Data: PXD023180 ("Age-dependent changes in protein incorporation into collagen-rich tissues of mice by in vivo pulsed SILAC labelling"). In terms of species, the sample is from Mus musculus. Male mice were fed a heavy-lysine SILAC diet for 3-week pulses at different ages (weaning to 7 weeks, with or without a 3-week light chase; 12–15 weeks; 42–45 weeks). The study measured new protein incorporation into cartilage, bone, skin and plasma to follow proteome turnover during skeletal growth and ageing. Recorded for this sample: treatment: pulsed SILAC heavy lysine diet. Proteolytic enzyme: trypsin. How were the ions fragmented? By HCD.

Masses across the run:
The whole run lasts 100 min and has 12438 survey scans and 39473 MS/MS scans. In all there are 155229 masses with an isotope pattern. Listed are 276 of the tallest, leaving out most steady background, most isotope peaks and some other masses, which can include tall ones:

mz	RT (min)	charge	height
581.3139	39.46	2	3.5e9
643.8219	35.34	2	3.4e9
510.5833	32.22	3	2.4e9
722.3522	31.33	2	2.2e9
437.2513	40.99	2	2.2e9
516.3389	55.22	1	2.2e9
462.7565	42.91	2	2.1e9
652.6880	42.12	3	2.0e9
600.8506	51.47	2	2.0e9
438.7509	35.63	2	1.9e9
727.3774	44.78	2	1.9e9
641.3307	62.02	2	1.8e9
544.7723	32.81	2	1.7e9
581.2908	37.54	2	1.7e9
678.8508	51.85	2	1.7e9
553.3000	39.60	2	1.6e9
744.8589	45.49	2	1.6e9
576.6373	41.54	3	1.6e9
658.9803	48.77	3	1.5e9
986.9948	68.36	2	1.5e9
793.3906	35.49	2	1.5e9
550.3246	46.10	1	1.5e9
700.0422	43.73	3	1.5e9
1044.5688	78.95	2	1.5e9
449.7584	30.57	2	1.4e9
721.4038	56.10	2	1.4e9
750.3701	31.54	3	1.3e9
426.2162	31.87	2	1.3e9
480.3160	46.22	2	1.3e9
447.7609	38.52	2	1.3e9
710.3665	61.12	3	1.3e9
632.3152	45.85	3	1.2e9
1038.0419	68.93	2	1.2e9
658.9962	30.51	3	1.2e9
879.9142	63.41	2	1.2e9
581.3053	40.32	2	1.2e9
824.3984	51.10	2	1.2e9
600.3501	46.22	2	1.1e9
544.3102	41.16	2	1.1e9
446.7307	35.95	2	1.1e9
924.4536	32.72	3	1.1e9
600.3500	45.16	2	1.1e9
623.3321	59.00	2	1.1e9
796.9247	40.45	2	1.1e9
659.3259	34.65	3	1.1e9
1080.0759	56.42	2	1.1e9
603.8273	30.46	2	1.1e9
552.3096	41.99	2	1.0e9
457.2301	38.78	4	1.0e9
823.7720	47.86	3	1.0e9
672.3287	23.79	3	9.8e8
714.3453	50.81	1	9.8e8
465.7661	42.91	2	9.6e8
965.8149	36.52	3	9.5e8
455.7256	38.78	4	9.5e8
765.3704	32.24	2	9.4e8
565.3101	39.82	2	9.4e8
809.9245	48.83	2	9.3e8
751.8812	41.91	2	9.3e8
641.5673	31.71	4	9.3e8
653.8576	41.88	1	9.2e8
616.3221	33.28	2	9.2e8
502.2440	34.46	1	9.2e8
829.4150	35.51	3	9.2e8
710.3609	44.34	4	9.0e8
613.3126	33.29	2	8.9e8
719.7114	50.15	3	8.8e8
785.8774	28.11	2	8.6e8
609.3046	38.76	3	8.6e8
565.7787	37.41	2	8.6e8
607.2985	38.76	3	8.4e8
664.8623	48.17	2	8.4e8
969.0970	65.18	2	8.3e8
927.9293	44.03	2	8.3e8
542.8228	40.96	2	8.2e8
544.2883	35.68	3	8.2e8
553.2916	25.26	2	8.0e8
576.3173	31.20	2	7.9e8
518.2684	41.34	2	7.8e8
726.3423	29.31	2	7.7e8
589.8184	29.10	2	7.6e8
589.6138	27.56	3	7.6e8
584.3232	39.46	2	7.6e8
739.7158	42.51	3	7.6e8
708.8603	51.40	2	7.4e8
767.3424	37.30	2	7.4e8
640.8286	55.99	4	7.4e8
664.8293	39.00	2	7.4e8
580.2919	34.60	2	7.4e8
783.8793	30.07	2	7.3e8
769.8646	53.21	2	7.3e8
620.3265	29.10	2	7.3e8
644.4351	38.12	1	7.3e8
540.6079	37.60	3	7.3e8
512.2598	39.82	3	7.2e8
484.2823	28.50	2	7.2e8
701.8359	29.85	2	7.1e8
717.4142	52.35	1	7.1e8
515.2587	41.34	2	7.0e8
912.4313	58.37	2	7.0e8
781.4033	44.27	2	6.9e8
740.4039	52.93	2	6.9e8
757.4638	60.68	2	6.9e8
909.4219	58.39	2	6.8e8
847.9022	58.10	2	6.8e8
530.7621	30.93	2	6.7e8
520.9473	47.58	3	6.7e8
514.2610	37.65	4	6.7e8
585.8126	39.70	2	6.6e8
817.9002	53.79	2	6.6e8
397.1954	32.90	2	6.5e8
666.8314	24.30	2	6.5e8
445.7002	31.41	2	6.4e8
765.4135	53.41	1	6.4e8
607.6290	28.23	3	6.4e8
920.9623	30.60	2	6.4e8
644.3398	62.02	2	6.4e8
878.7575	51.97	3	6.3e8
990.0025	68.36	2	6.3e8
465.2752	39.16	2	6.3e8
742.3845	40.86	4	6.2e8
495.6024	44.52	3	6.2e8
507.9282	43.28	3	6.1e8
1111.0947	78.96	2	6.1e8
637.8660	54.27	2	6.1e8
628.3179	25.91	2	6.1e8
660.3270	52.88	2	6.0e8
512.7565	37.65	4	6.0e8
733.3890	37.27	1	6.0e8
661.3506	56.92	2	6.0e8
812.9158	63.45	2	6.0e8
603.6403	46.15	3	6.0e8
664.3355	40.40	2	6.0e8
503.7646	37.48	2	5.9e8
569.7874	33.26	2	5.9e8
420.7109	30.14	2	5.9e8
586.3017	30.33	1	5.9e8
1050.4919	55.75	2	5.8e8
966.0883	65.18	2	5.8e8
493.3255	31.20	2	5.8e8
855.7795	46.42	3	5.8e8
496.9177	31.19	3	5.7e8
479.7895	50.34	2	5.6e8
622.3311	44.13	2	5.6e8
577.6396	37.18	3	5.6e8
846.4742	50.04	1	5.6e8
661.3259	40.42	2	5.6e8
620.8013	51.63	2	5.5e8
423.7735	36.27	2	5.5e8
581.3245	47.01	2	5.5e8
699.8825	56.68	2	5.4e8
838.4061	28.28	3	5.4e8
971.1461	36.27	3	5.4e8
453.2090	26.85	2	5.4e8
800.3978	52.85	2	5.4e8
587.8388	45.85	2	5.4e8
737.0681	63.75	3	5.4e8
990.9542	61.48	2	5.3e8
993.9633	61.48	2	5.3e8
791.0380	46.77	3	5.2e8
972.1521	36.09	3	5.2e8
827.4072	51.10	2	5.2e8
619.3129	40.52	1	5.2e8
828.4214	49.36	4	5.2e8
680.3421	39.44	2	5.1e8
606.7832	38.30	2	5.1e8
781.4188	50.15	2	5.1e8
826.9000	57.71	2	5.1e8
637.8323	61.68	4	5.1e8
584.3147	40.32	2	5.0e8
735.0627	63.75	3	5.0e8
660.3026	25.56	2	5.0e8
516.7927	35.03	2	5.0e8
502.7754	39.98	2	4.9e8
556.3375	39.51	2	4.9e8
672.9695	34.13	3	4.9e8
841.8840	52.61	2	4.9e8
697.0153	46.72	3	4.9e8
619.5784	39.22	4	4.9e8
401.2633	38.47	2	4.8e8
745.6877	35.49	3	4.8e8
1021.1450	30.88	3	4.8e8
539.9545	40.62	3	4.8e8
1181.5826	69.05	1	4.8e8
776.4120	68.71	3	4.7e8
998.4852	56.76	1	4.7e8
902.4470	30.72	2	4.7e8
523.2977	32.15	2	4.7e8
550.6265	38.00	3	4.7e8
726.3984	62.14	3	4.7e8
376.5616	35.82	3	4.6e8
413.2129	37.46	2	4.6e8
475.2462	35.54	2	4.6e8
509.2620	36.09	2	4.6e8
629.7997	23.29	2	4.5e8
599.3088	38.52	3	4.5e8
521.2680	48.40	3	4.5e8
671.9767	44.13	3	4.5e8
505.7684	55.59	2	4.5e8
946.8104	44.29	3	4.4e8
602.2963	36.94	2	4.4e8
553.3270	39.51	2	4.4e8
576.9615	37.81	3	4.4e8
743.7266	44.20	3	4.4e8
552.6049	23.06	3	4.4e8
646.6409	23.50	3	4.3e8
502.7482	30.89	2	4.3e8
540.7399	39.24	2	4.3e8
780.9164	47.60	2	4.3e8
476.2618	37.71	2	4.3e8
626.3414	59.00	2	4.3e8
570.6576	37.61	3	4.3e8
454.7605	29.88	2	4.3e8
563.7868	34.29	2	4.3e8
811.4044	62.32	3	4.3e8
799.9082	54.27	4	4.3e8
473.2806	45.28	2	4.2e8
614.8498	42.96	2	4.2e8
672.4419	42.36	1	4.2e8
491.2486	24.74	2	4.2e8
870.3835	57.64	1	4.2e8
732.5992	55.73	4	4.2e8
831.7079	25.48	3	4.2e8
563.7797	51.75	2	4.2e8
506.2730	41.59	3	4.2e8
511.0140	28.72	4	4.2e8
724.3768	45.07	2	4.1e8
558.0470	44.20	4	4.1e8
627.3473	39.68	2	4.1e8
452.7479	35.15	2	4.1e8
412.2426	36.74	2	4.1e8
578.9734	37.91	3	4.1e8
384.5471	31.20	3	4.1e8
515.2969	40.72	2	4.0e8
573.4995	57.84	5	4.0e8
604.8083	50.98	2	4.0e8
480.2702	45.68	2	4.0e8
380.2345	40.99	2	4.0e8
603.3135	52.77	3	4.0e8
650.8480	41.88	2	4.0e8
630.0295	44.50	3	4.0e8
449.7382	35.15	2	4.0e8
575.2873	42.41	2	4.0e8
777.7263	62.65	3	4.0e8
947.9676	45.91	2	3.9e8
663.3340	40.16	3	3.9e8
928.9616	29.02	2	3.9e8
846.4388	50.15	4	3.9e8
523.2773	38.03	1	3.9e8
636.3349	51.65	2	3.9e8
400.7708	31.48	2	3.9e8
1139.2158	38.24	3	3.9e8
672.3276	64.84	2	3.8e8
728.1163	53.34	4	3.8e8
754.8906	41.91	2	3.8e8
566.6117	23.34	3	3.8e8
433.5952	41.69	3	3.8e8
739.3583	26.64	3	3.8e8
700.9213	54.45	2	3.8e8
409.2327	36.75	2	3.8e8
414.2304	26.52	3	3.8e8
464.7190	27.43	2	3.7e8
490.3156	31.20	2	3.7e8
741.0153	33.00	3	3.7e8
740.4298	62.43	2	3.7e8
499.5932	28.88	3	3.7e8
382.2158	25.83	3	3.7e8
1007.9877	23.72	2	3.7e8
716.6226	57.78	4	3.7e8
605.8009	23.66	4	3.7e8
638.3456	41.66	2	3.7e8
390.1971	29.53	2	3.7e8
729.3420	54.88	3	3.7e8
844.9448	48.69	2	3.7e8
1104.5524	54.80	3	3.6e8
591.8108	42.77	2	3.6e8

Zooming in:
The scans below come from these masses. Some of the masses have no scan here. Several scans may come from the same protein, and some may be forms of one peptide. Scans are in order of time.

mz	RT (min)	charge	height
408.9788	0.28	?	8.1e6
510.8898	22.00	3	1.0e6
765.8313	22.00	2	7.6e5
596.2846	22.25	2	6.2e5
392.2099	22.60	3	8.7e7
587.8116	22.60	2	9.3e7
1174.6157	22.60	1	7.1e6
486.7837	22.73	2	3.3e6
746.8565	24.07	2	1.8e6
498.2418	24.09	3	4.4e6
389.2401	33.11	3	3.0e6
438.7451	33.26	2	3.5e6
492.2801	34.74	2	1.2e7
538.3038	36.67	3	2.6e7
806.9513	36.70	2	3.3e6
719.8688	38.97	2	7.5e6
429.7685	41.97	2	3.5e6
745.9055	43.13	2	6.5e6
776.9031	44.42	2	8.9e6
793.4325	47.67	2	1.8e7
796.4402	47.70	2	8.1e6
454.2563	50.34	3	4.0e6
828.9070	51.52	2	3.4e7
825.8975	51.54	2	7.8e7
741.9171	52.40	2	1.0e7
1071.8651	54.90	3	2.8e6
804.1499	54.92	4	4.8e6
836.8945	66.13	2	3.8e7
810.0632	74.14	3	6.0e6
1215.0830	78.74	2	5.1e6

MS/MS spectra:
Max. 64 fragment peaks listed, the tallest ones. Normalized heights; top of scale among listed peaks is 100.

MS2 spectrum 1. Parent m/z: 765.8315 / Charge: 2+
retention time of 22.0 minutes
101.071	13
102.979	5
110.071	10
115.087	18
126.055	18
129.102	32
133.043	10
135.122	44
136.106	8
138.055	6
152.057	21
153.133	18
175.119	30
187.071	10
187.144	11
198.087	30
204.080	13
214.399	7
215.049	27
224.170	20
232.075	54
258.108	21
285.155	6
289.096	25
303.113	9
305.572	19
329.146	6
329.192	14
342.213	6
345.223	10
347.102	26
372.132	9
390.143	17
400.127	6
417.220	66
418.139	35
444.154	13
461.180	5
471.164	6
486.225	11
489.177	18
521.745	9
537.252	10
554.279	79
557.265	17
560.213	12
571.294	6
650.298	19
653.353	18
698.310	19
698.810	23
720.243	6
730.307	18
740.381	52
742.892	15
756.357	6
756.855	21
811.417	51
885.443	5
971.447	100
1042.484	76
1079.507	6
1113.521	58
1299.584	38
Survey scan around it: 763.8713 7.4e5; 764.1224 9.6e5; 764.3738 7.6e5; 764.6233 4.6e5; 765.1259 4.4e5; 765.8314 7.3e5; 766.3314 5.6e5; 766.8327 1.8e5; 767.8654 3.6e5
Suggested sequence: AC[Carbamidomethyl]GEAAC[Carbamidomethyl]ASVHGANR - 99%
Protein: Succinate dehydrogenase [ubiquinone] flavoprotein subunit, mitochondrial (Sdha, Q8K2B3)
Explained peaks: 971.447 = y9+, 554.279 = y5+, 1042.484 = y10+, 417.220 = y4+, 1113.521 = y11+, 232.075 = b2+, 740.381 = y7+, 811.417 = y8+, 1299.584 = y13+, 418.139 = b4+, 175.119 = y1+, 347.102 = internal-C[Carbamidomethyl]GE, 289.096 = b3+, 258.108 = internal-GEA, 650.298 = y13++, 489.177 = b5+, 730.307 = y14++, 653.353 = y6+, 557.265 = y11++, 390.143 = a4+, 204.080 = a2+, 560.213 = b6+, 486.225 = y9++, 110.071 = imm H, 537.252 = y5-NH3+, 133.043 = imm C(cam), 187.071 = internal-GE, 303.113 = internal-AAC[Carbamidomethyl], 521.745 = y10++, 400.127 = b4-H2O+, 720.243 = b7+, 471.164 = b5-H2O+, 329.146 = internal-GEAA, 461.180 = a5+

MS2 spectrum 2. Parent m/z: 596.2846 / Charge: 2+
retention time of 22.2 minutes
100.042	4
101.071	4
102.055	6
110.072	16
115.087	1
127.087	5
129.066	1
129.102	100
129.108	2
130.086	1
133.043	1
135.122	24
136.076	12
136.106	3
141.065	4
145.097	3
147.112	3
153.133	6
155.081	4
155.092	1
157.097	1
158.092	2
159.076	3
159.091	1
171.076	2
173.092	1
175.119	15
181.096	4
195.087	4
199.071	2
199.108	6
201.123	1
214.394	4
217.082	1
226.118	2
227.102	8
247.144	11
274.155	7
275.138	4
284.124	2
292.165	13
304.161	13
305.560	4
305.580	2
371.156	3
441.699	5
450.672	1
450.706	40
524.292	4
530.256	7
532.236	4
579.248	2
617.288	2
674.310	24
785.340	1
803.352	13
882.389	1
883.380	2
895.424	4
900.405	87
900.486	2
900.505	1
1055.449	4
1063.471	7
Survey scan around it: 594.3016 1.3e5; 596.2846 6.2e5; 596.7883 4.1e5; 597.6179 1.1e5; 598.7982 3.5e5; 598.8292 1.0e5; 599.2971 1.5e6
Suggested sequence: KYPEGSPEER - 99%
Protein: Protein-glutamine gamma-glutamyltransferase 2 (Tgm2, P21981)
Explained peaks: 900.405 = y8+, 450.706 = y8++, 674.310 = y6+, 175.119 = y1+, 803.352 = y7+, 292.165 = b2+, 304.161 = y2+, 136.076 = imm Y, 227.102 = internal-PE, 1063.471 = y9+, 274.155 = b2-H2O+, 530.256 = y4+, 199.108 = internal-PE-CO, 102.055 = imm E, 441.699 = y8-H2O++, 532.236 = y9++, 275.138 = b2-NH3+, 371.156 = internal-PEGS, 617.288 = y5+, 883.380 = y8-NH3+, 158.092 = y1-NH3+, 284.124 = internal-PEG, 785.340 = y7-H2O+, 882.389 = y8-H2O+

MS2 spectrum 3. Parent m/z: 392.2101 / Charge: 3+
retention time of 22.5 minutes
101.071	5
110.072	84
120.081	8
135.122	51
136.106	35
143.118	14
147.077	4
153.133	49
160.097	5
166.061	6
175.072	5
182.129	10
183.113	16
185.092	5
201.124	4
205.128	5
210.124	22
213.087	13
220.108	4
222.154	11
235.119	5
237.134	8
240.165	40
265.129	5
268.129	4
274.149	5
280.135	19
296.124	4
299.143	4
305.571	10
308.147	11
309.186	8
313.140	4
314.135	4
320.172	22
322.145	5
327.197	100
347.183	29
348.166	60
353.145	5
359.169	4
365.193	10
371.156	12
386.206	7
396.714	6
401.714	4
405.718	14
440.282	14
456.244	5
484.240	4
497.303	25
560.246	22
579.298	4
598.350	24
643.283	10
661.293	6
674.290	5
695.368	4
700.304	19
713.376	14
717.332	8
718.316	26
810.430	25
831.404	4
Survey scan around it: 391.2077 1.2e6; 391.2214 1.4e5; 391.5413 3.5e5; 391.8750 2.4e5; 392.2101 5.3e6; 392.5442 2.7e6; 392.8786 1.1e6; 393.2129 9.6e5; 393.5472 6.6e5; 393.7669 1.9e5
Suggested sequence: QVHPDTGISSK[Label:13C(6)] - 99%
Protein: Histone H2B type 1-C/E/G (H2bc4, Q6ZWY9) (or a close relative)
Explained peaks: 327.197 = y3+, 110.072 = imm H, 348.166 = b3-NH3+, 135.122 = y1-H2O+, 153.133 = y1+, 240.165 = y2+, 136.106 = y1-NH3+, 347.183 = b3-H2O+, 718.316 = b7-NH3+, 497.303 = y5+, 810.430 = y8+, 598.350 = y6+, 210.124 = b2-H2O+, 560.246 = b5-NH3+, 280.135 = b5-H2O++, 183.113 = internal-IS-H2O, 405.718 = y8++, 440.282 = y4+, 713.376 = y7+, 213.087 = internal-PD, 371.156 = internal-PDTG, 222.154 = y2-H2O+, 365.193 = b3+, 309.186 = y3-H2O+, 237.134 = internal-VH, 717.332 = b7-H2O+, 386.206 = prec-H2O+++, 396.714 = y8-H2O++, 661.293 = b6-NH3+, 235.119 = internal-HP, 101.071 = a1+, 185.092 = internal-PD-CO, 175.072 = internal-SS, 314.135 = internal-PDT, 695.368 = y7-H2O+, 147.077 = internal-SS-CO, 296.124 = internal-PDT-H2O, 831.404 = b8-NH3+, 359.169 = b7-H2O++, 201.124 = internal-IS, 484.240 = internal-PDTGI

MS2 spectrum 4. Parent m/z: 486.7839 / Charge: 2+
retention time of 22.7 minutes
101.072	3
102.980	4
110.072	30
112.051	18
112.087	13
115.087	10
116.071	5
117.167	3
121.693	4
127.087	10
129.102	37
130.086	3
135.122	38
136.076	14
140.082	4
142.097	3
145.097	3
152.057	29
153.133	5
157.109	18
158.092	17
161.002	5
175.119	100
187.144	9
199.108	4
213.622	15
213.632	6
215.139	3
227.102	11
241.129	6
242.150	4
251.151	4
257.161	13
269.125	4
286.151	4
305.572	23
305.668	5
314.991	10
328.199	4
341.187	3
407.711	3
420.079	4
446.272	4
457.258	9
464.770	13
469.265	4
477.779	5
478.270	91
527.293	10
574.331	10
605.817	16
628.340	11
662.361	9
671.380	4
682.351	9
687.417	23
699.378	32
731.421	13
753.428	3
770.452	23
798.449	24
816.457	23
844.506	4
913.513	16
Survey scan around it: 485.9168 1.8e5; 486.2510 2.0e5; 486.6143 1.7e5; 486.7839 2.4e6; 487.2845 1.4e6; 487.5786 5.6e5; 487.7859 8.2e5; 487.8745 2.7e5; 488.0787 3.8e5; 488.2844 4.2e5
Suggested sequence: REIQTAVR - 99%
Protein: Histone H2B type 1-C/E/G (H2bc4, Q6ZWY9) (or a close relative)
Explained peaks: 175.119 = y1+, 478.270 = prec-NH3++, 699.378 = b6+, 798.449 = b7+, 816.457 = y7+, 687.417 = y6+, 770.452 = a7+, 157.109 = y1-H2O+, 158.092 = y1-NH3+, 257.161 = y2-NH3+, 112.087 = imm R-NH3, 628.340 = b5+, 527.293 = b4+, 574.331 = y5+, 682.351 = b6-NH3+, 305.668 = b5-H2O++, 477.779 = prec-H2O++, 446.272 = y4+, 328.199 = y3-NH3+, 242.150 = internal-IQ, 269.125 = b2-NH3+, 671.380 = a6+, 286.151 = b2+, 341.187 = b6-H2O++, 101.072 = imm Q

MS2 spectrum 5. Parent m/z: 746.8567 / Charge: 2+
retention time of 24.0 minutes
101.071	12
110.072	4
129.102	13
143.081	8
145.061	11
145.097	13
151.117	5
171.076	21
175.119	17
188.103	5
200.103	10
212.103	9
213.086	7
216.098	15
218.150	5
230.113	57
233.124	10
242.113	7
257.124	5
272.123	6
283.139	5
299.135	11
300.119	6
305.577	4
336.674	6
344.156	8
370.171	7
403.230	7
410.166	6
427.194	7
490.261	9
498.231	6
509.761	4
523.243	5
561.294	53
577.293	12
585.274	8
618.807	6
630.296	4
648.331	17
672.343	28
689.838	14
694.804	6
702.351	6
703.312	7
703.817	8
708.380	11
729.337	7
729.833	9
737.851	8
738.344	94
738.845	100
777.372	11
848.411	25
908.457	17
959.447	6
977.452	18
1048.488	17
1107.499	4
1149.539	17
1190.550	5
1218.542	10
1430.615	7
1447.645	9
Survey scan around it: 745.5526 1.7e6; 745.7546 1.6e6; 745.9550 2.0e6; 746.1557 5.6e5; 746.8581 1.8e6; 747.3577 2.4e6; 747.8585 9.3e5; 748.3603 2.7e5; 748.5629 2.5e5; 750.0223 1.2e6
Suggested sequence: SGAQTAEAEASSGGAAK - 90%
Protein: Myosin-2 (Myh2, G3UW82)
Explained peaks: 848.411 = y10+, 977.452 = y11+, 1048.488 = y12+, 648.331 = y8+, 1149.539 = y13+, 216.098 = b3+, 129.102 = y1-H2O+, 577.293 = y7+, 101.071 = imm Q, 145.061 = b2+, 777.372 = y9+, 200.103 = internal-GAA, 490.261 = y6+, 344.156 = b4+, 403.230 = y5+, 427.194 = b5-H2O+, 959.447 = y11-H2O+, 498.231 = b6-H2O+, 272.123 = internal-AEA, 188.103 = a3+, 257.124 = internal-GAQ, 218.150 = y2+, 630.296 = y14-H2O++

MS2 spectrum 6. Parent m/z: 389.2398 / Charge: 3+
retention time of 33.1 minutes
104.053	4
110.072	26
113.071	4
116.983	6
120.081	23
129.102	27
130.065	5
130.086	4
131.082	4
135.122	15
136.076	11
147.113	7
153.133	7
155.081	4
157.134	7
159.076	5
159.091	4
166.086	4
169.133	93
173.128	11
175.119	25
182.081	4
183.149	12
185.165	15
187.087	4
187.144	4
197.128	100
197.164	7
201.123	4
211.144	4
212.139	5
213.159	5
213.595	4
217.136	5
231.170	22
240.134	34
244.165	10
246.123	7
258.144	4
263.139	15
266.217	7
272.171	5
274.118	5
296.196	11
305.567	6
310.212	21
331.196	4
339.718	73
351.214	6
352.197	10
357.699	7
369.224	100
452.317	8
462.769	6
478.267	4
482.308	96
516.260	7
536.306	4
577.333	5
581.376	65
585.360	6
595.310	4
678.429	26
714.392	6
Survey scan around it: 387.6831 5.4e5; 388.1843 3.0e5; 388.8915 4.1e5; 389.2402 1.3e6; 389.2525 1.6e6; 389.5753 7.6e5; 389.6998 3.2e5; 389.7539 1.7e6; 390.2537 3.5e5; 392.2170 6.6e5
Suggested sequence: KIPLHVFSPK - 90%
Protein: Isoform 2 of PDZ and LIM domain protein 5 (Pdlim5, Q8CI51-2) (or a close relative)
Explained peaks: 129.102 = y1-H2O+, 110.072 = imm H, 120.081 = imm F, 244.165 = y2+, 452.317 = b4+, 357.699 = y6++, 147.113 = y1+, 714.392 = y6+, 462.769 = y8++, 577.333 = y5+, 130.086 = y1-NH3+, 331.196 = y3+, 478.267 = y4+

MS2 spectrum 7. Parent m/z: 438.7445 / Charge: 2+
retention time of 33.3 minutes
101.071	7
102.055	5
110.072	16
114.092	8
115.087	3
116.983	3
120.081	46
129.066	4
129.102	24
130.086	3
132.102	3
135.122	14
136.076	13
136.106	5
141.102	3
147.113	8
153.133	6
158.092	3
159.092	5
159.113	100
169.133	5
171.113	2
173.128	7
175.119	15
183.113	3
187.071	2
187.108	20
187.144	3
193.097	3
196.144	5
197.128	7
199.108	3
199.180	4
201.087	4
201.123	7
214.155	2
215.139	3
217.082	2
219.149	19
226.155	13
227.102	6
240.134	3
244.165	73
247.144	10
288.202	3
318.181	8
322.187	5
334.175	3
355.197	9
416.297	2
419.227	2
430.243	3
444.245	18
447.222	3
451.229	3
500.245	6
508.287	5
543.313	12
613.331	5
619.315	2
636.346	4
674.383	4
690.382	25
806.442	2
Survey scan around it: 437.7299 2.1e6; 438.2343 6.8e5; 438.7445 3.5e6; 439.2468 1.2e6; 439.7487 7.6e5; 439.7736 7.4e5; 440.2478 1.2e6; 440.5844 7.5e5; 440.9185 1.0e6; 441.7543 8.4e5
Suggested sequence: SVFVAEPK - 98%
Protein: Myosin-2 (Myh2, G3UW82) (or a close relative)
Explained peaks: 159.113 = a2+, 244.165 = y2+, 120.081 = imm F, 690.382 = y6+, 129.102 = y1-H2O+, 187.108 = b2+, 219.149 = internal-VF-CO, 444.245 = y4+, 226.155 = y2-H2O+, 543.313 = y5+, 247.144 = internal-VF, 355.197 = y3-H2O+, 318.181 = internal-FVA, 147.113 = y1+, 227.102 = internal-EP, 102.055 = imm E, 201.087 = internal-AE, 130.086 = y1-NH3+, 334.175 = b3+, 447.222 = internal-FVAE, 199.108 = internal-EP-CO, 171.113 = internal-VA

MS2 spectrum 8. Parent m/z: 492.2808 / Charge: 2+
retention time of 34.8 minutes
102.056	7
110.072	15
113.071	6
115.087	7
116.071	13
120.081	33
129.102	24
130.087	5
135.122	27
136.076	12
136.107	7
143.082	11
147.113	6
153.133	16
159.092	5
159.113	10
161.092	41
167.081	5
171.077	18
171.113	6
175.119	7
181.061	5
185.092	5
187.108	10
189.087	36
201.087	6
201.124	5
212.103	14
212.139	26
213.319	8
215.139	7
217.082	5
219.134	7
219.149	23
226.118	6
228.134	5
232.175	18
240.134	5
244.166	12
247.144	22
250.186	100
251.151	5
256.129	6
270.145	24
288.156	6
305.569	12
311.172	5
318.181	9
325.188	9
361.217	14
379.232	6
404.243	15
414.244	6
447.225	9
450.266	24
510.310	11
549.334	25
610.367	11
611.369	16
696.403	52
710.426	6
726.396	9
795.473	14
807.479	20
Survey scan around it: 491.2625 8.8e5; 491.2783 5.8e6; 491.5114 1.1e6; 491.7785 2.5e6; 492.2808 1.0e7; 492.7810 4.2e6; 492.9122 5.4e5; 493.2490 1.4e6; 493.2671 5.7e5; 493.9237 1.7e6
Suggested sequence: TSVFVAEPK[Label:13C(6)] - 99%
Protein: Myosin-2 (Myh2, G3UW82) (or a close relative)
Explained peaks: 250.186 = y2+, 696.403 = y6+, 161.092 = a2+, 189.087 = b2+, 120.081 = imm F, 135.122 = y1-H2O+, 549.334 = y5+, 270.145 = b3-H2O+, 450.266 = y4+, 219.149 = internal-VF-CO, 247.144 = internal-VF, 232.175 = y2-H2O+, 171.077 = b2-H2O+, 153.133 = y1+, 361.217 = y3-H2O+, 795.473 = y7+, 159.113 = internal-SV-CO, 187.108 = internal-SV, 447.225 = internal-FVAE, 318.181 = internal-FVA, 136.107 = y1-NH3+, 102.056 = imm E, 201.087 = internal-AE, 379.232 = y3+, 288.156 = b3+, 171.113 = internal-VA

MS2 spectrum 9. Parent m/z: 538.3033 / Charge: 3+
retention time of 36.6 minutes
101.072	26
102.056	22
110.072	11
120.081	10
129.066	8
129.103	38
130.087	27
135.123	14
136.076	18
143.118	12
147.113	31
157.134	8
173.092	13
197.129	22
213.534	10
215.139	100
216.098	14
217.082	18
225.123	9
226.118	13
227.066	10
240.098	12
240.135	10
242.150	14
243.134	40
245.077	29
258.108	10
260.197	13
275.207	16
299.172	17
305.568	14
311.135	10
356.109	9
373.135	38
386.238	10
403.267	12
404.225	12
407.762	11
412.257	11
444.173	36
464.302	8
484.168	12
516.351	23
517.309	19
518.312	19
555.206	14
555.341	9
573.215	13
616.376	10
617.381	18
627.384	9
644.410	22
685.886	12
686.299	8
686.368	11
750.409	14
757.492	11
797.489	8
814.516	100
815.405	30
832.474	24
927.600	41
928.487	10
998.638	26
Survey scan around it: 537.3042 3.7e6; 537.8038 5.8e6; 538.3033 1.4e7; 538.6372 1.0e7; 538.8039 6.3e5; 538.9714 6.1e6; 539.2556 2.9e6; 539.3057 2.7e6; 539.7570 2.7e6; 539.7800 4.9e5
Suggested sequence: IEDEQAIGIQLQKK - 99%
Protein: Myosin-2 (Myh2, G3UW82)
Explained peaks: 215.139 = a2+, 814.516 = y7+, 927.600 = y8+, 243.134 = b2+, 129.103 = y1-H2O+, 373.135 = internal-DEQ, 444.173 = internal-DEQA, 147.113 = y1+, 245.077 = internal-ED, 130.087 = y1-NH3+, 101.072 = imm Q, 998.638 = y9+, 516.351 = y4+, 102.056 = imm E, 644.410 = y5+, 217.082 = internal-ED-CO, 299.172 = internal-GIQ, 275.207 = y2+, 242.150 = internal-IQ, 750.409 = y13++, 403.267 = y3+, 240.098 = internal-EQ-H2O, 685.886 = y12++, 407.762 = y7++, 412.257 = internal-IGIQ, 757.492 = y6+, 258.108 = internal-EQ, 386.238 = y3-NH3+, 227.066 = internal-ED-H2O, 225.123 = b2-H2O+, 555.341 = y10-NH3++, 627.384 = y5-NH3+, 797.489 = y7-NH3+, 686.299 = b6+, 464.302 = y8++

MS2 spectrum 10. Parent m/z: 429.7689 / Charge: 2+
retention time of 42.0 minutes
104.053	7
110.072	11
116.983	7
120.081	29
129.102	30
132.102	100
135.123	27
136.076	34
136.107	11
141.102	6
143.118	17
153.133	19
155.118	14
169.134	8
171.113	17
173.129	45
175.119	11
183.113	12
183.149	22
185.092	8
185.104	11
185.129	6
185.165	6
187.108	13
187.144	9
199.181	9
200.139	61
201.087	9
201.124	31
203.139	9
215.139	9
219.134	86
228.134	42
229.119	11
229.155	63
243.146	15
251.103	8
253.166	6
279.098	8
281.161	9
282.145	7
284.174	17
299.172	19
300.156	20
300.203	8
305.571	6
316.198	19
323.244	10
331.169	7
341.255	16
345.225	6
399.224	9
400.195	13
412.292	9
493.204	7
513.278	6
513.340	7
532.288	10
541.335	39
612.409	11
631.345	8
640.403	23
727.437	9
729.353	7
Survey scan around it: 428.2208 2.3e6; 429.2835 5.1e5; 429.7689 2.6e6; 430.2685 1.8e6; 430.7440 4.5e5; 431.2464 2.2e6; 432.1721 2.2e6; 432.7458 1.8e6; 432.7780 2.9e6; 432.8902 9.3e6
Suggested sequence: KLVAEVSL - 98%
Protein: Protein-glutamine gamma-glutamyltransferase 2 (Tgm2, P21981)
Explained peaks: 132.102 = y1+, 219.134 = y2+, 541.335 = b5+, 201.124 = y2-H2O+, 640.403 = b6+, 300.156 = internal-VAE, 341.255 = b3+, 612.409 = a6+, 323.244 = b3-H2O+, 727.437 = b7+, 399.224 = internal-VAEV, 412.292 = b4+, 282.145 = internal-VAE-H2O, 513.340 = a5+

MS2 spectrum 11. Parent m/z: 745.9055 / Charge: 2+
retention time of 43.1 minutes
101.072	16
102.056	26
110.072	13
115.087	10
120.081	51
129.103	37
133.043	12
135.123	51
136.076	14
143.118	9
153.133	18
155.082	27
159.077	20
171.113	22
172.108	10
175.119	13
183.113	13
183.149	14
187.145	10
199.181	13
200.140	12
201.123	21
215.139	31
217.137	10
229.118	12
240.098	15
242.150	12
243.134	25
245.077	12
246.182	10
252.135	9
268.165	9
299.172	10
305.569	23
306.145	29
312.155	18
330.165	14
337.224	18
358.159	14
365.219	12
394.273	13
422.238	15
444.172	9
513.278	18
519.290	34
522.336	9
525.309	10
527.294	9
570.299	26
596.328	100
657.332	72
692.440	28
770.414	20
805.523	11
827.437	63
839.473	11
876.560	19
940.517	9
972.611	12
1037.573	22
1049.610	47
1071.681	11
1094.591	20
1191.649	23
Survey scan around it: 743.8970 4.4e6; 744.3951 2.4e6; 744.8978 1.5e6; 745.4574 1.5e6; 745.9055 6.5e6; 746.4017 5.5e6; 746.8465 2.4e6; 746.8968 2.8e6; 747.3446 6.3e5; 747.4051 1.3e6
Against scan 9, the neutral mass is about 122.09 Da lighter. Recurring here: scan 9's b2+. Moved by the same mass: scan 9's y7+ to 692.440 (y6+ here), y8+ to 805.523 (y7+ here), y9+ to 876.560 (y8+ here).
Suggested sequence: IEDEQAIGIQLQK[Label:13C(6)] - 85%; or something unlisted - 15%
Protein: Myosin-2 (Myh2, G3UW82)
Explained peaks: 135.123 = y1-H2O+, 215.139 = a2+, 692.440 = y6+, 102.056 = imm E, 243.134 = b2+, 876.560 = y8+, 153.133 = y1+, 101.072 = imm Q, 330.165 = a3+, 358.159 = b3+, 394.273 = y3+, 805.523 = y7+, 522.336 = y4+

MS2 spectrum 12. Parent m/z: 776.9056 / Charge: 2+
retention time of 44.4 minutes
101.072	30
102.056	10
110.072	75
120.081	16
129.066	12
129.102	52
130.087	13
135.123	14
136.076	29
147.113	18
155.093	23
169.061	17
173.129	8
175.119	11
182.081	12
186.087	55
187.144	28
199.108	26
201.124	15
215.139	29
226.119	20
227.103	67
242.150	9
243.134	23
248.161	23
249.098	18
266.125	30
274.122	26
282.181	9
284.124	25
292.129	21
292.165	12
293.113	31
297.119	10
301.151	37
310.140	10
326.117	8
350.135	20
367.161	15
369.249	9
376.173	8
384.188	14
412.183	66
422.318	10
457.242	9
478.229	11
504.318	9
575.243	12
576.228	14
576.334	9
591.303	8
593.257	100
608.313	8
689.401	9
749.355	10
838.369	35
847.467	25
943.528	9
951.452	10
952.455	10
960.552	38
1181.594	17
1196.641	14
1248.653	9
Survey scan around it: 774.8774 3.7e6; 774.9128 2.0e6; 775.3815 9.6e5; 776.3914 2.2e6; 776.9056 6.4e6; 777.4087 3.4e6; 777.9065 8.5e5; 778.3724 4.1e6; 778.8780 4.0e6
Suggested sequence: YKVLNASAIPEGQY - 99%
Protein: Myosin-2 (Myh2, G3UW82)
Explained peaks: 593.257 = y5+, 412.183 = internal-PEGQ, 960.552 = b9+, 293.113 = y2-NH3+, 101.072 = imm Q, 136.076 = imm Y, 284.124 = internal-PEG, 847.467 = b8+, 292.129 = y2-H2O+, 350.135 = y3-NH3+, 367.161 = y3+, 576.228 = y5-NH3+, 575.243 = y5-H2O+, 182.081 = y1+, 292.165 = b2+, 310.140 = y2+, 102.056 = imm E, 943.528 = b9-NH3+, 689.401 = b6+, 282.181 = internal-AIP, 504.318 = b4+

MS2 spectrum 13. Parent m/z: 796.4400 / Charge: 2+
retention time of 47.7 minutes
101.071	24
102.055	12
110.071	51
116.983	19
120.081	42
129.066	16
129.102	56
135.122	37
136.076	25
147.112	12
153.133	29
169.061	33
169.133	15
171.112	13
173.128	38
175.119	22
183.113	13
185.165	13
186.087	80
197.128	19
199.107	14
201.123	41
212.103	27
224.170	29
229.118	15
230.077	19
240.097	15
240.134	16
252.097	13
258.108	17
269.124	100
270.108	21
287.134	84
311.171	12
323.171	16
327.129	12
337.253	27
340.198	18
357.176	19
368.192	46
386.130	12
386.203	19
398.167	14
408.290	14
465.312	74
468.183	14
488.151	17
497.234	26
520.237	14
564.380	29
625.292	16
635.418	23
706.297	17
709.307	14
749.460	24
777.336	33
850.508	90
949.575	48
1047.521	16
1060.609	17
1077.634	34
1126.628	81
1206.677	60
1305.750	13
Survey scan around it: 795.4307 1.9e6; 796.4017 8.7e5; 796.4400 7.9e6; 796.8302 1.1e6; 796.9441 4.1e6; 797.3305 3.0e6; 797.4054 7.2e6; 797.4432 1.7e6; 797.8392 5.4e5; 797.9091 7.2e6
Suggested sequence: GQTVEQVTNAVGALAK[Label:13C(6)] - 99%
Protein: Myosin-2 (Myh2, G3UW82)
Explained peaks: 269.124 = b3-H2O+, 850.508 = y9+, 287.134 = b3+, 186.087 = b2+, 465.312 = y5+, 1206.677 = y12+, 949.575 = y10+, 368.192 = b4-H2O+, 201.123 = internal-TV, 173.128 = internal-TV-CO, 135.122 = y1-H2O+, 1077.634 = y11+, 169.061 = b2-NH3+, 564.380 = y6+, 224.170 = y2+, 153.133 = y1+, 337.253 = y3+, 497.234 = b5-H2O+, 749.460 = y8+, 101.071 = imm Q, 635.418 = y7+, 270.108 = b3-NH3+, 357.176 = internal-VEQ, 386.203 = b4+, 1060.609 = y11-NH3+, 258.108 = internal-EQ, 129.066 = internal-GA, 625.292 = b6-H2O+, 240.097 = internal-EQ-H2O, 229.118 = internal-VE, 408.290 = y4+, 183.113 = internal-TV-H2O, 1305.750 = y13+, 171.112 = internal-AV, 102.055 = imm E

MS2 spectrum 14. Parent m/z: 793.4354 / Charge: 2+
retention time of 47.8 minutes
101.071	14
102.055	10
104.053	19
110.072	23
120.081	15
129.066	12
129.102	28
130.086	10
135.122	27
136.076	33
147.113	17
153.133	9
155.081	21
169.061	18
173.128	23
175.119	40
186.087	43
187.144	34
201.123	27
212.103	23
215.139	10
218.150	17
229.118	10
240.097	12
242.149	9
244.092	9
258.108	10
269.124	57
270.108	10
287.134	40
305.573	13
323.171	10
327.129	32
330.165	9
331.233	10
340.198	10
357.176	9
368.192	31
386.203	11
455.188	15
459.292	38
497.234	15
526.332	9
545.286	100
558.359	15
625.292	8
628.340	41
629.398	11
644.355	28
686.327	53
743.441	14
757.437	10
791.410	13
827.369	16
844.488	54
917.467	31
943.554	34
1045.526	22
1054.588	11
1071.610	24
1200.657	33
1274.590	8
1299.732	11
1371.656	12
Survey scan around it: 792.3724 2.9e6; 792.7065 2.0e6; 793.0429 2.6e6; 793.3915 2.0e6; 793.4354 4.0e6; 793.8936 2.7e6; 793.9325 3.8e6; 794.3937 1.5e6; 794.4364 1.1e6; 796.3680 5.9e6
Against scan 13, the neutral mass is about 6.01 Da lighter. Recurring here: scan 13's b2+, b3+ and b4+. Moved by the same mass: scan 13's y5+ to 459.292, y6+ to 558.359, y7+ to 629.398, y8+ to 743.441, y9+ to 844.488.
Suggested sequence: GQTVEQVTNAVGALAK - 99%
Protein: Myosin-2 (Myh2, G3UW82)
Explained peaks: 269.124 = b3-H2O+, 844.488 = y9+, 186.087 = b2+, 287.134 = b3+, 459.292 = y5+, 943.554 = y10+, 1200.657 = y12+, 368.192 = b4-H2O+, 129.102 = y1-H2O+, 201.123 = y2-NH3+, 1071.610 = y11+, 169.061 = b2-NH3+, 147.113 = y1+, 218.150 = y2+, 558.359 = y6+, 497.234 = b5-H2O+, 743.441 = y8+, 101.071 = imm Q, 240.097 = internal-EQ-H2O, 129.066 = internal-GA, 1054.588 = y11-NH3+, 1299.732 = y13+, 386.203 = b4+, 629.398 = y7+, 130.086 = y1-NH3+, 229.118 = internal-VE, 102.055 = imm E, 270.108 = b3-NH3+, 331.233 = y3+, 258.108 = internal-EQ, 242.149 = internal-GAL, 357.176 = internal-VEQ, 330.165 = internal-TVE, 625.292 = b6-H2O+

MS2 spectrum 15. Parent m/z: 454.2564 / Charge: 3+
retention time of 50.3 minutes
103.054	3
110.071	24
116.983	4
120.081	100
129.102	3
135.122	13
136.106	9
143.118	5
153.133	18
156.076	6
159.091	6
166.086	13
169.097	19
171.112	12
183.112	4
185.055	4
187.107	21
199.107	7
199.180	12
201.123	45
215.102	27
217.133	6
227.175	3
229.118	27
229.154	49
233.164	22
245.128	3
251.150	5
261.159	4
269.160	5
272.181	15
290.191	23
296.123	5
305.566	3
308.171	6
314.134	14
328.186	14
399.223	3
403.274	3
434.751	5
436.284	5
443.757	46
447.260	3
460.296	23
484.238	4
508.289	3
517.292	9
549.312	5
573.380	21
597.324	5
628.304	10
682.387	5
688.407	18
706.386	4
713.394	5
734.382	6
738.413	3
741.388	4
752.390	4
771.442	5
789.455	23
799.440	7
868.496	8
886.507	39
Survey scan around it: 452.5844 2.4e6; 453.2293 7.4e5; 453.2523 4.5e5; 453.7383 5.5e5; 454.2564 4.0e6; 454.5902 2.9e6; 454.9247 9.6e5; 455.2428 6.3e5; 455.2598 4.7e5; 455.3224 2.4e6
Suggested sequence: VDLFPTDIGLHK[Label:13C(6)] - 99%
Protein: Protein-glutamine gamma-glutamyltransferase 2 (Tgm2, P21981)
Explained peaks: 120.081 = imm F, 443.757 = y8++, 201.123 = internal-DL-CO, 886.507 = y8+, 229.118 = internal-DL, 215.102 = b2+, 110.071 = imm H, 290.191 = y2+, 460.296 = y4+, 789.455 = y7+, 233.164 = internal-LF-CO, 187.107 = a2+, 573.380 = y5+, 688.407 = y6+, 153.133 = y1+, 272.181 = y2-H2O+, 328.186 = b3+, 314.134 = internal-PTD, 135.122 = y1-H2O+, 171.112 = internal-IG, 136.106 = y1-NH3+, 517.292 = y9++, 868.496 = y8-H2O+, 199.107 = internal-PT, 217.133 = internal-FP-CO, 308.171 = internal-GLH, 143.118 = internal-IG-CO, 434.751 = y8-H2O++, 296.123 = internal-PTD-H2O, 597.324 = internal-PTDIGL, 251.150 = internal-LH, 771.442 = y7-H2O+, 261.159 = internal-LF, 484.238 = internal-PTDIG, 403.274 = y3+, 508.289 = y9-H2O++, 245.128 = internal-FP, 399.223 = internal-DIGL

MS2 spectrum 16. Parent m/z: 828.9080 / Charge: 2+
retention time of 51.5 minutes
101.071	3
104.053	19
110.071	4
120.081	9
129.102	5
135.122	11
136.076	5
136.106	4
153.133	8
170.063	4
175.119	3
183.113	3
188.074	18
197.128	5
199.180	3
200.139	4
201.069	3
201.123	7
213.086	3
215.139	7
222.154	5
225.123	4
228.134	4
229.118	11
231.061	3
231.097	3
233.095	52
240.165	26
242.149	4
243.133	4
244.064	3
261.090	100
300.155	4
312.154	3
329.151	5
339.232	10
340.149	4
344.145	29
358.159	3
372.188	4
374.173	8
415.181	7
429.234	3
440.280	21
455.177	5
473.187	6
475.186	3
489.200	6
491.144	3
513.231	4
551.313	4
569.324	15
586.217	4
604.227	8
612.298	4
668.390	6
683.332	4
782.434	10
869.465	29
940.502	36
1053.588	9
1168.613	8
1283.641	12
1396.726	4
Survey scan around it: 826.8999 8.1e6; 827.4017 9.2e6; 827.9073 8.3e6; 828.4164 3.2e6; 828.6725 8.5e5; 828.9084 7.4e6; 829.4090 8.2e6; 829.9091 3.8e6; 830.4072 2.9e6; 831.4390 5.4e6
Suggested sequence: MEIDDLASNVETVSK[Label:13C(6)] - 99%
Protein: Myosin-2 (Myh2, G3UW82)
Explained peaks: 261.090 = b2+, 233.095 = a2+, 940.502 = y9+, 344.145 = internal-IDD, 869.465 = y8+, 240.165 = y2+, 440.280 = y4+, 104.053 = imm M, 569.324 = y5+, 1283.641 = y12+, 135.122 = y1-H2O+, 229.118 = internal-ID, 339.232 = y3+, 782.434 = y7+, 1053.588 = y10+, 374.173 = b3+, 604.227 = b5+, 153.133 = y1+, 1168.613 = y11+, 201.123 = internal-TV, 415.181 = internal-DDLA, 215.139 = internal-EI-CO, 668.390 = y6+, 489.200 = b4+, 473.187 = internal-EIDD, 222.154 = y2-H2O+, 1396.726 = y13+, 340.149 = internal-EID-H2O, 372.188 = internal-ASNV, 243.133 = internal-EI, 586.217 = b5-H2O+, 551.313 = y5-H2O+, 300.155 = internal-DLA, 225.123 = internal-EI-H2O, 136.106 = y1-NH3+, 358.159 = internal-EID, 183.113 = internal-TV-H2O, 429.234 = internal-VETV, 231.097 = internal-ET, 231.061 = internal-DD, 213.086 = internal-ET-H2O

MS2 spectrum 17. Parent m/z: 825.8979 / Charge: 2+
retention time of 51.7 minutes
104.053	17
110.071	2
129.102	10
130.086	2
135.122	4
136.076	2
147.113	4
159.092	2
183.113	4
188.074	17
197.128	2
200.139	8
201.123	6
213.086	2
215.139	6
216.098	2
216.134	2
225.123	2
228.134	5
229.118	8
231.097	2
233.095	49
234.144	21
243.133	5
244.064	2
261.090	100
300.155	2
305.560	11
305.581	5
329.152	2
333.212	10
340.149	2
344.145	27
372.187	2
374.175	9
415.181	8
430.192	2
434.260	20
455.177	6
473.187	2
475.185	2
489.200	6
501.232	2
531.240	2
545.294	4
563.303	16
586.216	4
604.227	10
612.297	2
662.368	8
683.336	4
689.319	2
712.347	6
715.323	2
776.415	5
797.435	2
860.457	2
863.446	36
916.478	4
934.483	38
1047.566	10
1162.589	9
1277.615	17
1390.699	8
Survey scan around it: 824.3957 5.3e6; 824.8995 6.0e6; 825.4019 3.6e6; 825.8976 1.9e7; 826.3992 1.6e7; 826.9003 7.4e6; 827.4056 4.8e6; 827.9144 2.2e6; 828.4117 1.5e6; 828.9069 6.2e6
Compared with scan 16, the neutral mass is about 6.02 Da lighter. The peaks in common include that scan's b2+, b3+, b4+ and b5+. Shifted by that mass: that scan's y1+ to 147.113, y2+ to 234.144, y3+ to 333.212, y4+ to 434.260, y5+ to 563.303.
Suggested sequence: MEIDDLASNVETVSK - 99%
Protein: Myosin-2 (Myh2, G3UW82)
Explained peaks: 261.090 = b2+, 233.095 = a2+, 934.483 = y9+, 863.446 = y8+, 344.145 = internal-IDD, 234.144 = y2+, 434.260 = y4+, 1277.615 = y12+, 104.053 = imm M, 563.303 = y5+, 604.227 = b5+, 129.102 = y1-H2O+, 1047.566 = y10+, 333.212 = y3+, 374.175 = b3+, 1162.589 = y11+, 415.181 = internal-DDLA, 662.368 = y6+, 1390.699 = y13+, 229.118 = internal-ID, 201.123 = internal-TV, 489.200 = b4+, 215.139 = internal-EI-CO, 243.133 = internal-EI, 776.415 = y7+, 147.113 = y1+, 545.294 = y5-H2O+, 916.478 = y9-H2O+, 586.216 = b5-H2O+, 183.113 = internal-TV-H2O, 216.134 = y2-H2O+, 225.123 = internal-EI-H2O, 473.187 = internal-EIDD, 130.086 = y1-NH3+, 300.155 = internal-DLA, 430.192 = internal-SNVE, 372.187 = internal-ASNV, 213.086 = internal-ET-H2O, 231.097 = internal-ET

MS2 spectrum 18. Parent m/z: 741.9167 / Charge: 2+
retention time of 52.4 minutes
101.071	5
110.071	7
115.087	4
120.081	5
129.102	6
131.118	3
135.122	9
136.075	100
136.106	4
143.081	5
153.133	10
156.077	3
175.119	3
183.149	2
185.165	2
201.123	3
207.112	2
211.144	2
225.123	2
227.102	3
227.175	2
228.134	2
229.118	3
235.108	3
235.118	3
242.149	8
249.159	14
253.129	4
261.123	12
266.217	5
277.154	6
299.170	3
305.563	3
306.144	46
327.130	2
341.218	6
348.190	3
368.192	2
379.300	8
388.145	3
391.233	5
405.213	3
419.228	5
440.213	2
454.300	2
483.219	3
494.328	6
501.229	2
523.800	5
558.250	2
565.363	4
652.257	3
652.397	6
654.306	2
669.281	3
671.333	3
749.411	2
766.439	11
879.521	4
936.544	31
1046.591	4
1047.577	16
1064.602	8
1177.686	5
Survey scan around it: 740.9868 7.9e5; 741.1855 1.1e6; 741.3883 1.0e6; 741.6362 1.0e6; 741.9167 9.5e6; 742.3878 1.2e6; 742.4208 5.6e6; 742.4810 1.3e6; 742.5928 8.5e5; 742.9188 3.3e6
Suggested sequence: AAYLQGLNSADLLK[Label:13C(6)] - 99%
Protein: Myosin-2 (Myh2, G3UW82)
Explained peaks: 136.075 = imm Y, 306.144 = b3+, 936.544 = y9+, 1047.577 = y10-NH3+, 249.159 = internal-YL-CO, 766.439 = y7+, 153.133 = y1+, 135.122 = y1-H2O+, 1064.602 = y10+, 242.149 = internal-LQ, 379.300 = y3+, 652.397 = y6+, 277.154 = internal-YL, 494.328 = y4+, 523.800 = y10-H2O++, 266.217 = y2+, 1177.686 = y11+, 143.081 = b2+, 391.233 = a4+, 101.071 = imm Q, 419.228 = b4+, 115.087 = a2+, 879.521 = y8+, 1046.591 = y10-H2O+, 565.363 = y5+, 136.106 = y1-NH3+, 235.108 = internal-AY, 299.170 = internal-LQG, 388.145 = internal-NSAD, 348.190 = internal-AYL, 405.213 = internal-YLQ, 229.118 = internal-DL, 201.123 = internal-DL-CO, 207.112 = internal-AY-CO, 227.175 = internal-LL, 749.411 = y7-NH3+, 228.134 = internal-LN

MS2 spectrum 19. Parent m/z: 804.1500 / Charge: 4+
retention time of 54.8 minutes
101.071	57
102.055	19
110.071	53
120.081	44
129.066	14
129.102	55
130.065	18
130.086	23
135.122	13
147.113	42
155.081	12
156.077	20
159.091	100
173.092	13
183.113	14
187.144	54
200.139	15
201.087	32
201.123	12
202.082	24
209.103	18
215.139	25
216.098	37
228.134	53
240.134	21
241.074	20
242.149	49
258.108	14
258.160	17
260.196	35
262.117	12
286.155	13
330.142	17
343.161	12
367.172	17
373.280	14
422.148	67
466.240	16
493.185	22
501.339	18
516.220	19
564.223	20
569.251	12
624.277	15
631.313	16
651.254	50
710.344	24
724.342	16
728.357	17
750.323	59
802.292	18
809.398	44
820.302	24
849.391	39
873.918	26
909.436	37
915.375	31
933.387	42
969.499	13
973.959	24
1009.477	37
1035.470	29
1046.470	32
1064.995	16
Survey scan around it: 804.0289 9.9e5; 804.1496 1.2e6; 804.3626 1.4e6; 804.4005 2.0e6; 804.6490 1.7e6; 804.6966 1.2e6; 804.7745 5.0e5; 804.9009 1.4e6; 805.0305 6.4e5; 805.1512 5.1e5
Suggested sequence: EKNDLQLQVQAEAEGLADAEERC[Carbamidomethyl]DQLIK - 90%
Protein: Myosin-2 (Myh2, G3UW82)
Explained peaks: 101.071 = imm Q, 129.102 = y1-H2O+, 187.144 = y3++, 242.149 = internal-GLA, 809.398 = y14++, 147.113 = y1+, 1009.477 = y18++, 909.436 = y16++, 260.196 = y2+, 873.918 = y15++, 973.959 = y17++, 710.344 = b6-H2O+, 130.086 = y1-NH3+, 240.134 = b2-H2O+, 102.055 = a1+, 501.339 = y4+, 728.357 = b6+, 1064.995 = y19-NH3++, 631.313 = y10++, 724.342 = y12++, 258.108 = internal-AEG, 373.280 = y3+, 969.499 = b8+, 343.161 = internal-NDL

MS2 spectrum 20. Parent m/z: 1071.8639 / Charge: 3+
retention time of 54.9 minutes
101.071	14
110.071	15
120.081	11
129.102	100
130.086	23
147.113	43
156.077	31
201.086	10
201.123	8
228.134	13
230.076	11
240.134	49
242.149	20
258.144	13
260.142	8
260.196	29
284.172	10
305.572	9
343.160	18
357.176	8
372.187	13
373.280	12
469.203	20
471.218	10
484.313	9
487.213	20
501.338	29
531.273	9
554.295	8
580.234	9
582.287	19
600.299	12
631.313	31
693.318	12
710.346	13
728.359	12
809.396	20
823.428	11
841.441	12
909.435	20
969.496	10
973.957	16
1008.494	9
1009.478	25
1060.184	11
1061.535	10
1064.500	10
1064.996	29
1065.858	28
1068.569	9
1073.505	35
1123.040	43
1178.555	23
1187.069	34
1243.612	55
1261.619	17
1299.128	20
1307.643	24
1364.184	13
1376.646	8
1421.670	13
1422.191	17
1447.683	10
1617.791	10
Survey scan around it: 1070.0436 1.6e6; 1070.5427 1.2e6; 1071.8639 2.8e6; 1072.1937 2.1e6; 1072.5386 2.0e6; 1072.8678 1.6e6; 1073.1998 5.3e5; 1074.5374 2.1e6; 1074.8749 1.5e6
The same neutral mass as scan 19, at another charge and at about the same time. Shared peaks include scan 19's y2+, y3+, y4+, y10++, y14++, y16++, y17++ and y18++.
Suggested sequence: EKNDLQLQVQAEAEGLADAEERC[Carbamidomethyl]DQLIK - 99%
Protein: Myosin-2 (Myh2, G3UW82)
Explained peaks: 129.102 = y1-H2O+, 1243.612 = y22++, 240.134 = b2-H2O+, 1123.040 = y20++, 147.113 = y1+, 1073.505 = y19++, 1187.069 = y21++, 631.313 = y10++, 501.338 = y4+, 260.196 = y2+, 1064.996 = y19-NH3++, 1065.858 = prec-H2O+++, 1009.478 = y18++, 1307.643 = y23++, 130.086 = y1-NH3+, 1178.555 = y21-NH3++, 809.396 = y14++, 909.435 = y16++, 469.203 = b4-H2O+, 487.213 = b4+, 242.149 = internal-LQ, 1299.128 = y23-NH3++, 582.287 = b5-H2O+, 343.160 = internal-NDL, 1261.619 = y10+, 973.957 = y17++, 101.071 = imm Q, 258.144 = b2+, 1364.184 = y24++, 710.346 = b6-H2O+, 372.187 = b3+, 228.134 = internal-QV, 373.280 = y3+, 841.441 = b7+, 600.299 = b5+, 728.359 = b6+, 230.076 = internal-ND, 823.428 = b7-H2O+, 1064.500 = y19-H2O++, 1061.535 = y8+, 1617.791 = y14+, 471.218 = internal-NDLQ, 969.496 = b8+, 1447.683 = y12+, 201.086 = internal-AE, 484.313 = y4-NH3+, 531.273 = y8++, 1068.569 = b9+, 1376.646 = y11+, 357.176 = internal-DLQ

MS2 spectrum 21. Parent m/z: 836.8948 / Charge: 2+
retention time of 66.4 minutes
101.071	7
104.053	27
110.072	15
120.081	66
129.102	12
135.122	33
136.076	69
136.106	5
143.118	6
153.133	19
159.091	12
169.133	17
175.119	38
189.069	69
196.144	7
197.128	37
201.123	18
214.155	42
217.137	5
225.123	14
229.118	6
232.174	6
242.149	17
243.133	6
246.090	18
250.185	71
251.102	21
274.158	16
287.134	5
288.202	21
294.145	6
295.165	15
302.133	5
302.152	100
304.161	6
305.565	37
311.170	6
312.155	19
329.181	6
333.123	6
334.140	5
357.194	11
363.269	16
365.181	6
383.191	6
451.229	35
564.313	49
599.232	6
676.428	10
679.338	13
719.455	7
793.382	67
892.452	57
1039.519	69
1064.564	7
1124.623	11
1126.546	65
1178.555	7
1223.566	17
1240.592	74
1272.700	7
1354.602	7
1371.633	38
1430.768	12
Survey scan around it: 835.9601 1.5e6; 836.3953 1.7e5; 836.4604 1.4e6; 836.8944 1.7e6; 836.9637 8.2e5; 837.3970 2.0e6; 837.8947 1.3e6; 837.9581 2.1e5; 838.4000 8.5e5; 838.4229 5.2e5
Suggested sequence: MGIMNSFVNDIFER - 99%
Protein: Histone H2B type 1-C/E/G (H2bc4, Q6ZWY9) (or a close relative)
Explained peaks: 302.152 = b3+, 1240.592 = y10+, 189.069 = b2+, 1039.519 = y8+, 793.382 = y6+, 120.081 = imm F, 1126.546 = y9+, 892.452 = y7+, 564.313 = y4+, 1371.633 = y11+, 175.119 = y1+, 451.229 = y3+, 104.053 = imm M, 246.090 = internal-MN, 201.123 = internal-DI-CO, 1223.566 = y10-NH3+, 274.158 = a3+, 679.338 = y5+, 1354.602 = y11-NH3+, 304.161 = y2+, 333.123 = internal-MNS, 229.118 = internal-DI, 287.134 = y2-NH3+

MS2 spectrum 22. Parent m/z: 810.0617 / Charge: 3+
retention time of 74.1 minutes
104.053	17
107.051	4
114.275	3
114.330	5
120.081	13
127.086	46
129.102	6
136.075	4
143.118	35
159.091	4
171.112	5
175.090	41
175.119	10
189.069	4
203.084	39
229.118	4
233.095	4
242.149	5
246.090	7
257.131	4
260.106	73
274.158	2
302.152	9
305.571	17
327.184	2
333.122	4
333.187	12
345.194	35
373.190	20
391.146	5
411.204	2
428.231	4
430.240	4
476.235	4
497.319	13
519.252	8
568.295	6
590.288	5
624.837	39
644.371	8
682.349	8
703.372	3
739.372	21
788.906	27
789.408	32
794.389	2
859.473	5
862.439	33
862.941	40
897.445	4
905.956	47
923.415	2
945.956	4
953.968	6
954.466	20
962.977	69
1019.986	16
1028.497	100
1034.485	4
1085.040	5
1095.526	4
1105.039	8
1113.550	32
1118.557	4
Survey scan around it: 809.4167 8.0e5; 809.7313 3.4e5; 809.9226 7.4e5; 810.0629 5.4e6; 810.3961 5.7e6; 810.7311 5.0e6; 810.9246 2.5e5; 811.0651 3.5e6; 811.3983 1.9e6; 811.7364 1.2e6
Suggested sequence: AMGIMNSFVNDIFERIAGEASR - 99%
Protein: Histone H2B type 1-C/E/G (H2bc4, Q6ZWY9) (or a close relative)
Explained peaks: 1028.497 = y18++, 260.106 = b3+, 962.977 = y17++, 905.956 = y16++, 175.090 = a2+, 862.941 = y15++ isotope, 203.084 = b2+, 624.837 = y11++, 345.194 = a4+, 143.118 = internal-GI-CO, 862.439 = y15++, 789.408 = y14++ isotope, 1113.550 = y20++, 788.906 = y14++, 739.372 = y13++, 954.466 = y17-NH3++, 373.190 = b4+, 104.053 = imm M, 1019.986 = y18-NH3++, 120.081 = imm F, 333.187 = y3+, 175.119 = y1+, 302.152 = internal-MGI, 1105.039 = y20-NH3++, 519.252 = y5+, 682.349 = y12++, 246.090 = internal-MN, 568.295 = y10++, 953.968 = y17-H2O++, 171.112 = internal-GI, 1085.040 = y19++, 590.288 = y6+, 859.473 = y8+, 242.149 = internal-IAG, 897.445 = y16-NH3++, 189.069 = internal-MG, 430.240 = y8++, 1118.557 = y10-NH3+, 229.118 = internal-DI, 333.122 = internal-MNS, 703.372 = y7+

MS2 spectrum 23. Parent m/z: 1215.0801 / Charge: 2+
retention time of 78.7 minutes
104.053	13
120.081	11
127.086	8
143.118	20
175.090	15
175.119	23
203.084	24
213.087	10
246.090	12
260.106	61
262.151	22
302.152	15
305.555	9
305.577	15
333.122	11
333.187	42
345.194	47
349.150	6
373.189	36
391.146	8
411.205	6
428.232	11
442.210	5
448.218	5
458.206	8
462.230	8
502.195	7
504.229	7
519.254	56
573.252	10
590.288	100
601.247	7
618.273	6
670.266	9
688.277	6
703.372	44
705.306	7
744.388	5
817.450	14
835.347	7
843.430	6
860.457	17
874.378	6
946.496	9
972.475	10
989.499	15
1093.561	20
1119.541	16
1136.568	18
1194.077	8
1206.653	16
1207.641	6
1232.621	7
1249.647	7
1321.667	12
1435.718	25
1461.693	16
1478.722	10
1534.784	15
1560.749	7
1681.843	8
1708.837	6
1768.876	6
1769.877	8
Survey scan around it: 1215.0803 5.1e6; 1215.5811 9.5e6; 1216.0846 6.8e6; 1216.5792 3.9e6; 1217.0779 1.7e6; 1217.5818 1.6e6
Relative to scan 22, the neutral mass is about 0.98 Da heavier. Shared peaks include scan 22's b2+, b3+, b4+, y1+, y3+, y5+, y6+ and y7+. Moved by the same mass: that scan's y8+ to 860.457.
Suggested sequence: AMGIMNSFVNDIFER[Deamidated]IAGEASR - 90%
Protein: Histone H2B type 1-C/E/G (H2bc4, Q6ZWY9) (or a close relative)
Explained peaks: 590.288 = y6+, 260.106 = b3+, 519.254 = y5+, 345.194 = a4+, 703.372 = y7+, 333.187 = y3+, 373.189 = b4+, 203.084 = b2+, 175.119 = y1+, 262.151 = y2+, 1136.568 = y10+, 860.457 = y8+, 1461.693 = y13-NH3+, 1119.541 = y10-NH3+, 302.152 = internal-MGI, 989.499 = y9+, 175.090 = a2+, 104.053 = imm M, 246.090 = internal-MN, 333.122 = internal-MNS, 120.081 = imm F, 972.475 = y9-NH3+, 1478.722 = y13+, 462.230 = y4+, 601.247 = b6-NH3+, 504.229 = b5+, 1560.749 = y14-NH3+, 1232.621 = y11-NH3+, 1249.647 = y11+, 705.306 = b7+, 835.347 = b8-NH3+, 843.430 = y8-NH3+, 688.277 = b7-NH3+, 349.150 = internal-NSF, 618.273 = b6+, 448.218 = internal-NSFV

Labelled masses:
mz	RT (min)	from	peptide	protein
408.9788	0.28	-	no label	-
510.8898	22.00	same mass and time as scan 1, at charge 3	AC[Carbamidomethyl]GEAAC[Carbamidomethyl]ASVHGANR	Sdha
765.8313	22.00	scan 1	AC[Carbamidomethyl]GEAAC[Carbamidomethyl]ASVHGANR	Sdha
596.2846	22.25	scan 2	KYPEGSPEER	Tgm2
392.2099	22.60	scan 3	QVHPDTGISSK[Label:13C(6)]	H2bc4 (or a close relative)
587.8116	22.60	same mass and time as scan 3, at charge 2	QVHPDTGISSK[Label:13C(6)]	H2bc4 (or a close relative)
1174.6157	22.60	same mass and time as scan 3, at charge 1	QVHPDTGISSK[Label:13C(6)]	H2bc4 (or a close relative)
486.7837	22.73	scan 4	REIQTAVR	H2bc4 (or a close relative)
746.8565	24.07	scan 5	SGAQTAEAEASSGGAAK	Myh2
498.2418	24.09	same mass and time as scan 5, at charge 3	SGAQTAEAEASSGGAAK	Myh2
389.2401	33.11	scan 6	KIPLHVFSPK	Pdlim5 (or a close relative)
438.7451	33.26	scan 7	SVFVAEPK	Myh2 (or a close relative)
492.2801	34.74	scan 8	TSVFVAEPK[Label:13C(6)]	Myh2 (or a close relative)
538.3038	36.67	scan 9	IEDEQAIGIQLQKK	Myh2
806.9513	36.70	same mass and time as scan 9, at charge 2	IEDEQAIGIQLQKK	Myh2
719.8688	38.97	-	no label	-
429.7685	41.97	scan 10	KLVAEVSL	Tgm2
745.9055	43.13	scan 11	IEDEQAIGIQLQK[Label:13C(6)]	Myh2
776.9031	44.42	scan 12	YKVLNASAIPEGQY	Myh2
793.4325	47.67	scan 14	GQTVEQVTNAVGALAK	Myh2
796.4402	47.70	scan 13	GQTVEQVTNAVGALAK[Label:13C(6)]	Myh2
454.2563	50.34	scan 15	VDLFPTDIGLHK[Label:13C(6)]	Tgm2
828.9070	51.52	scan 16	MEIDDLASNVETVSK[Label:13C(6)]	Myh2
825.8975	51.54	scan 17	MEIDDLASNVETVSK	Myh2
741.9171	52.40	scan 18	AAYLQGLNSADLLK[Label:13C(6)]	Myh2
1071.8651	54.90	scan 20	EKNDLQLQVQAEAEGLADAEERC[Carbamidomethyl]DQLIK	Myh2
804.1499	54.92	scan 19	EKNDLQLQVQAEAEGLADAEERC[Carbamidomethyl]DQLIK	Myh2
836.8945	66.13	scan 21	MGIMNSFVNDIFER	H2bc4 (or a close relative)
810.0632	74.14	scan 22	AMGIMNSFVNDIFERIAGEASR	H2bc4 (or a close relative)
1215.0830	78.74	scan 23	AMGIMNSFVNDIFER[Deamidated]IAGEASR	H2bc4 (or a close relative)

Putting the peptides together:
- Scans 2, 10 and 15: 3 peptides of Protein-glutamine gamma-glutamyltransferase 2 (Tgm2, P21981). These scans cover residues 444-453, 601-608 and 651-662 of its 686 residues.
- Scans 3, 4, 21, 22 and 23: 4 peptides of Histone H2B type 1-C/E/G (H2bc4, Q6ZWY9). These scans cover residues 48-80 and 93-100 of its 126 residues. Each could also come from a close relative.
- Scans 5, 7, 8, 9, 11, 12, 13, 14, 16, 17, 18, 19 and 20: 10 peptides of Myosin-2 (Myh2, G3UW82). These scans cover residues 36-44, 387-400, 417-432, 625-641, 729-742, 890-917, 1101-1114 and 1233-1247 of its 1942 residues. 2 of the peptides could also come from a close relative.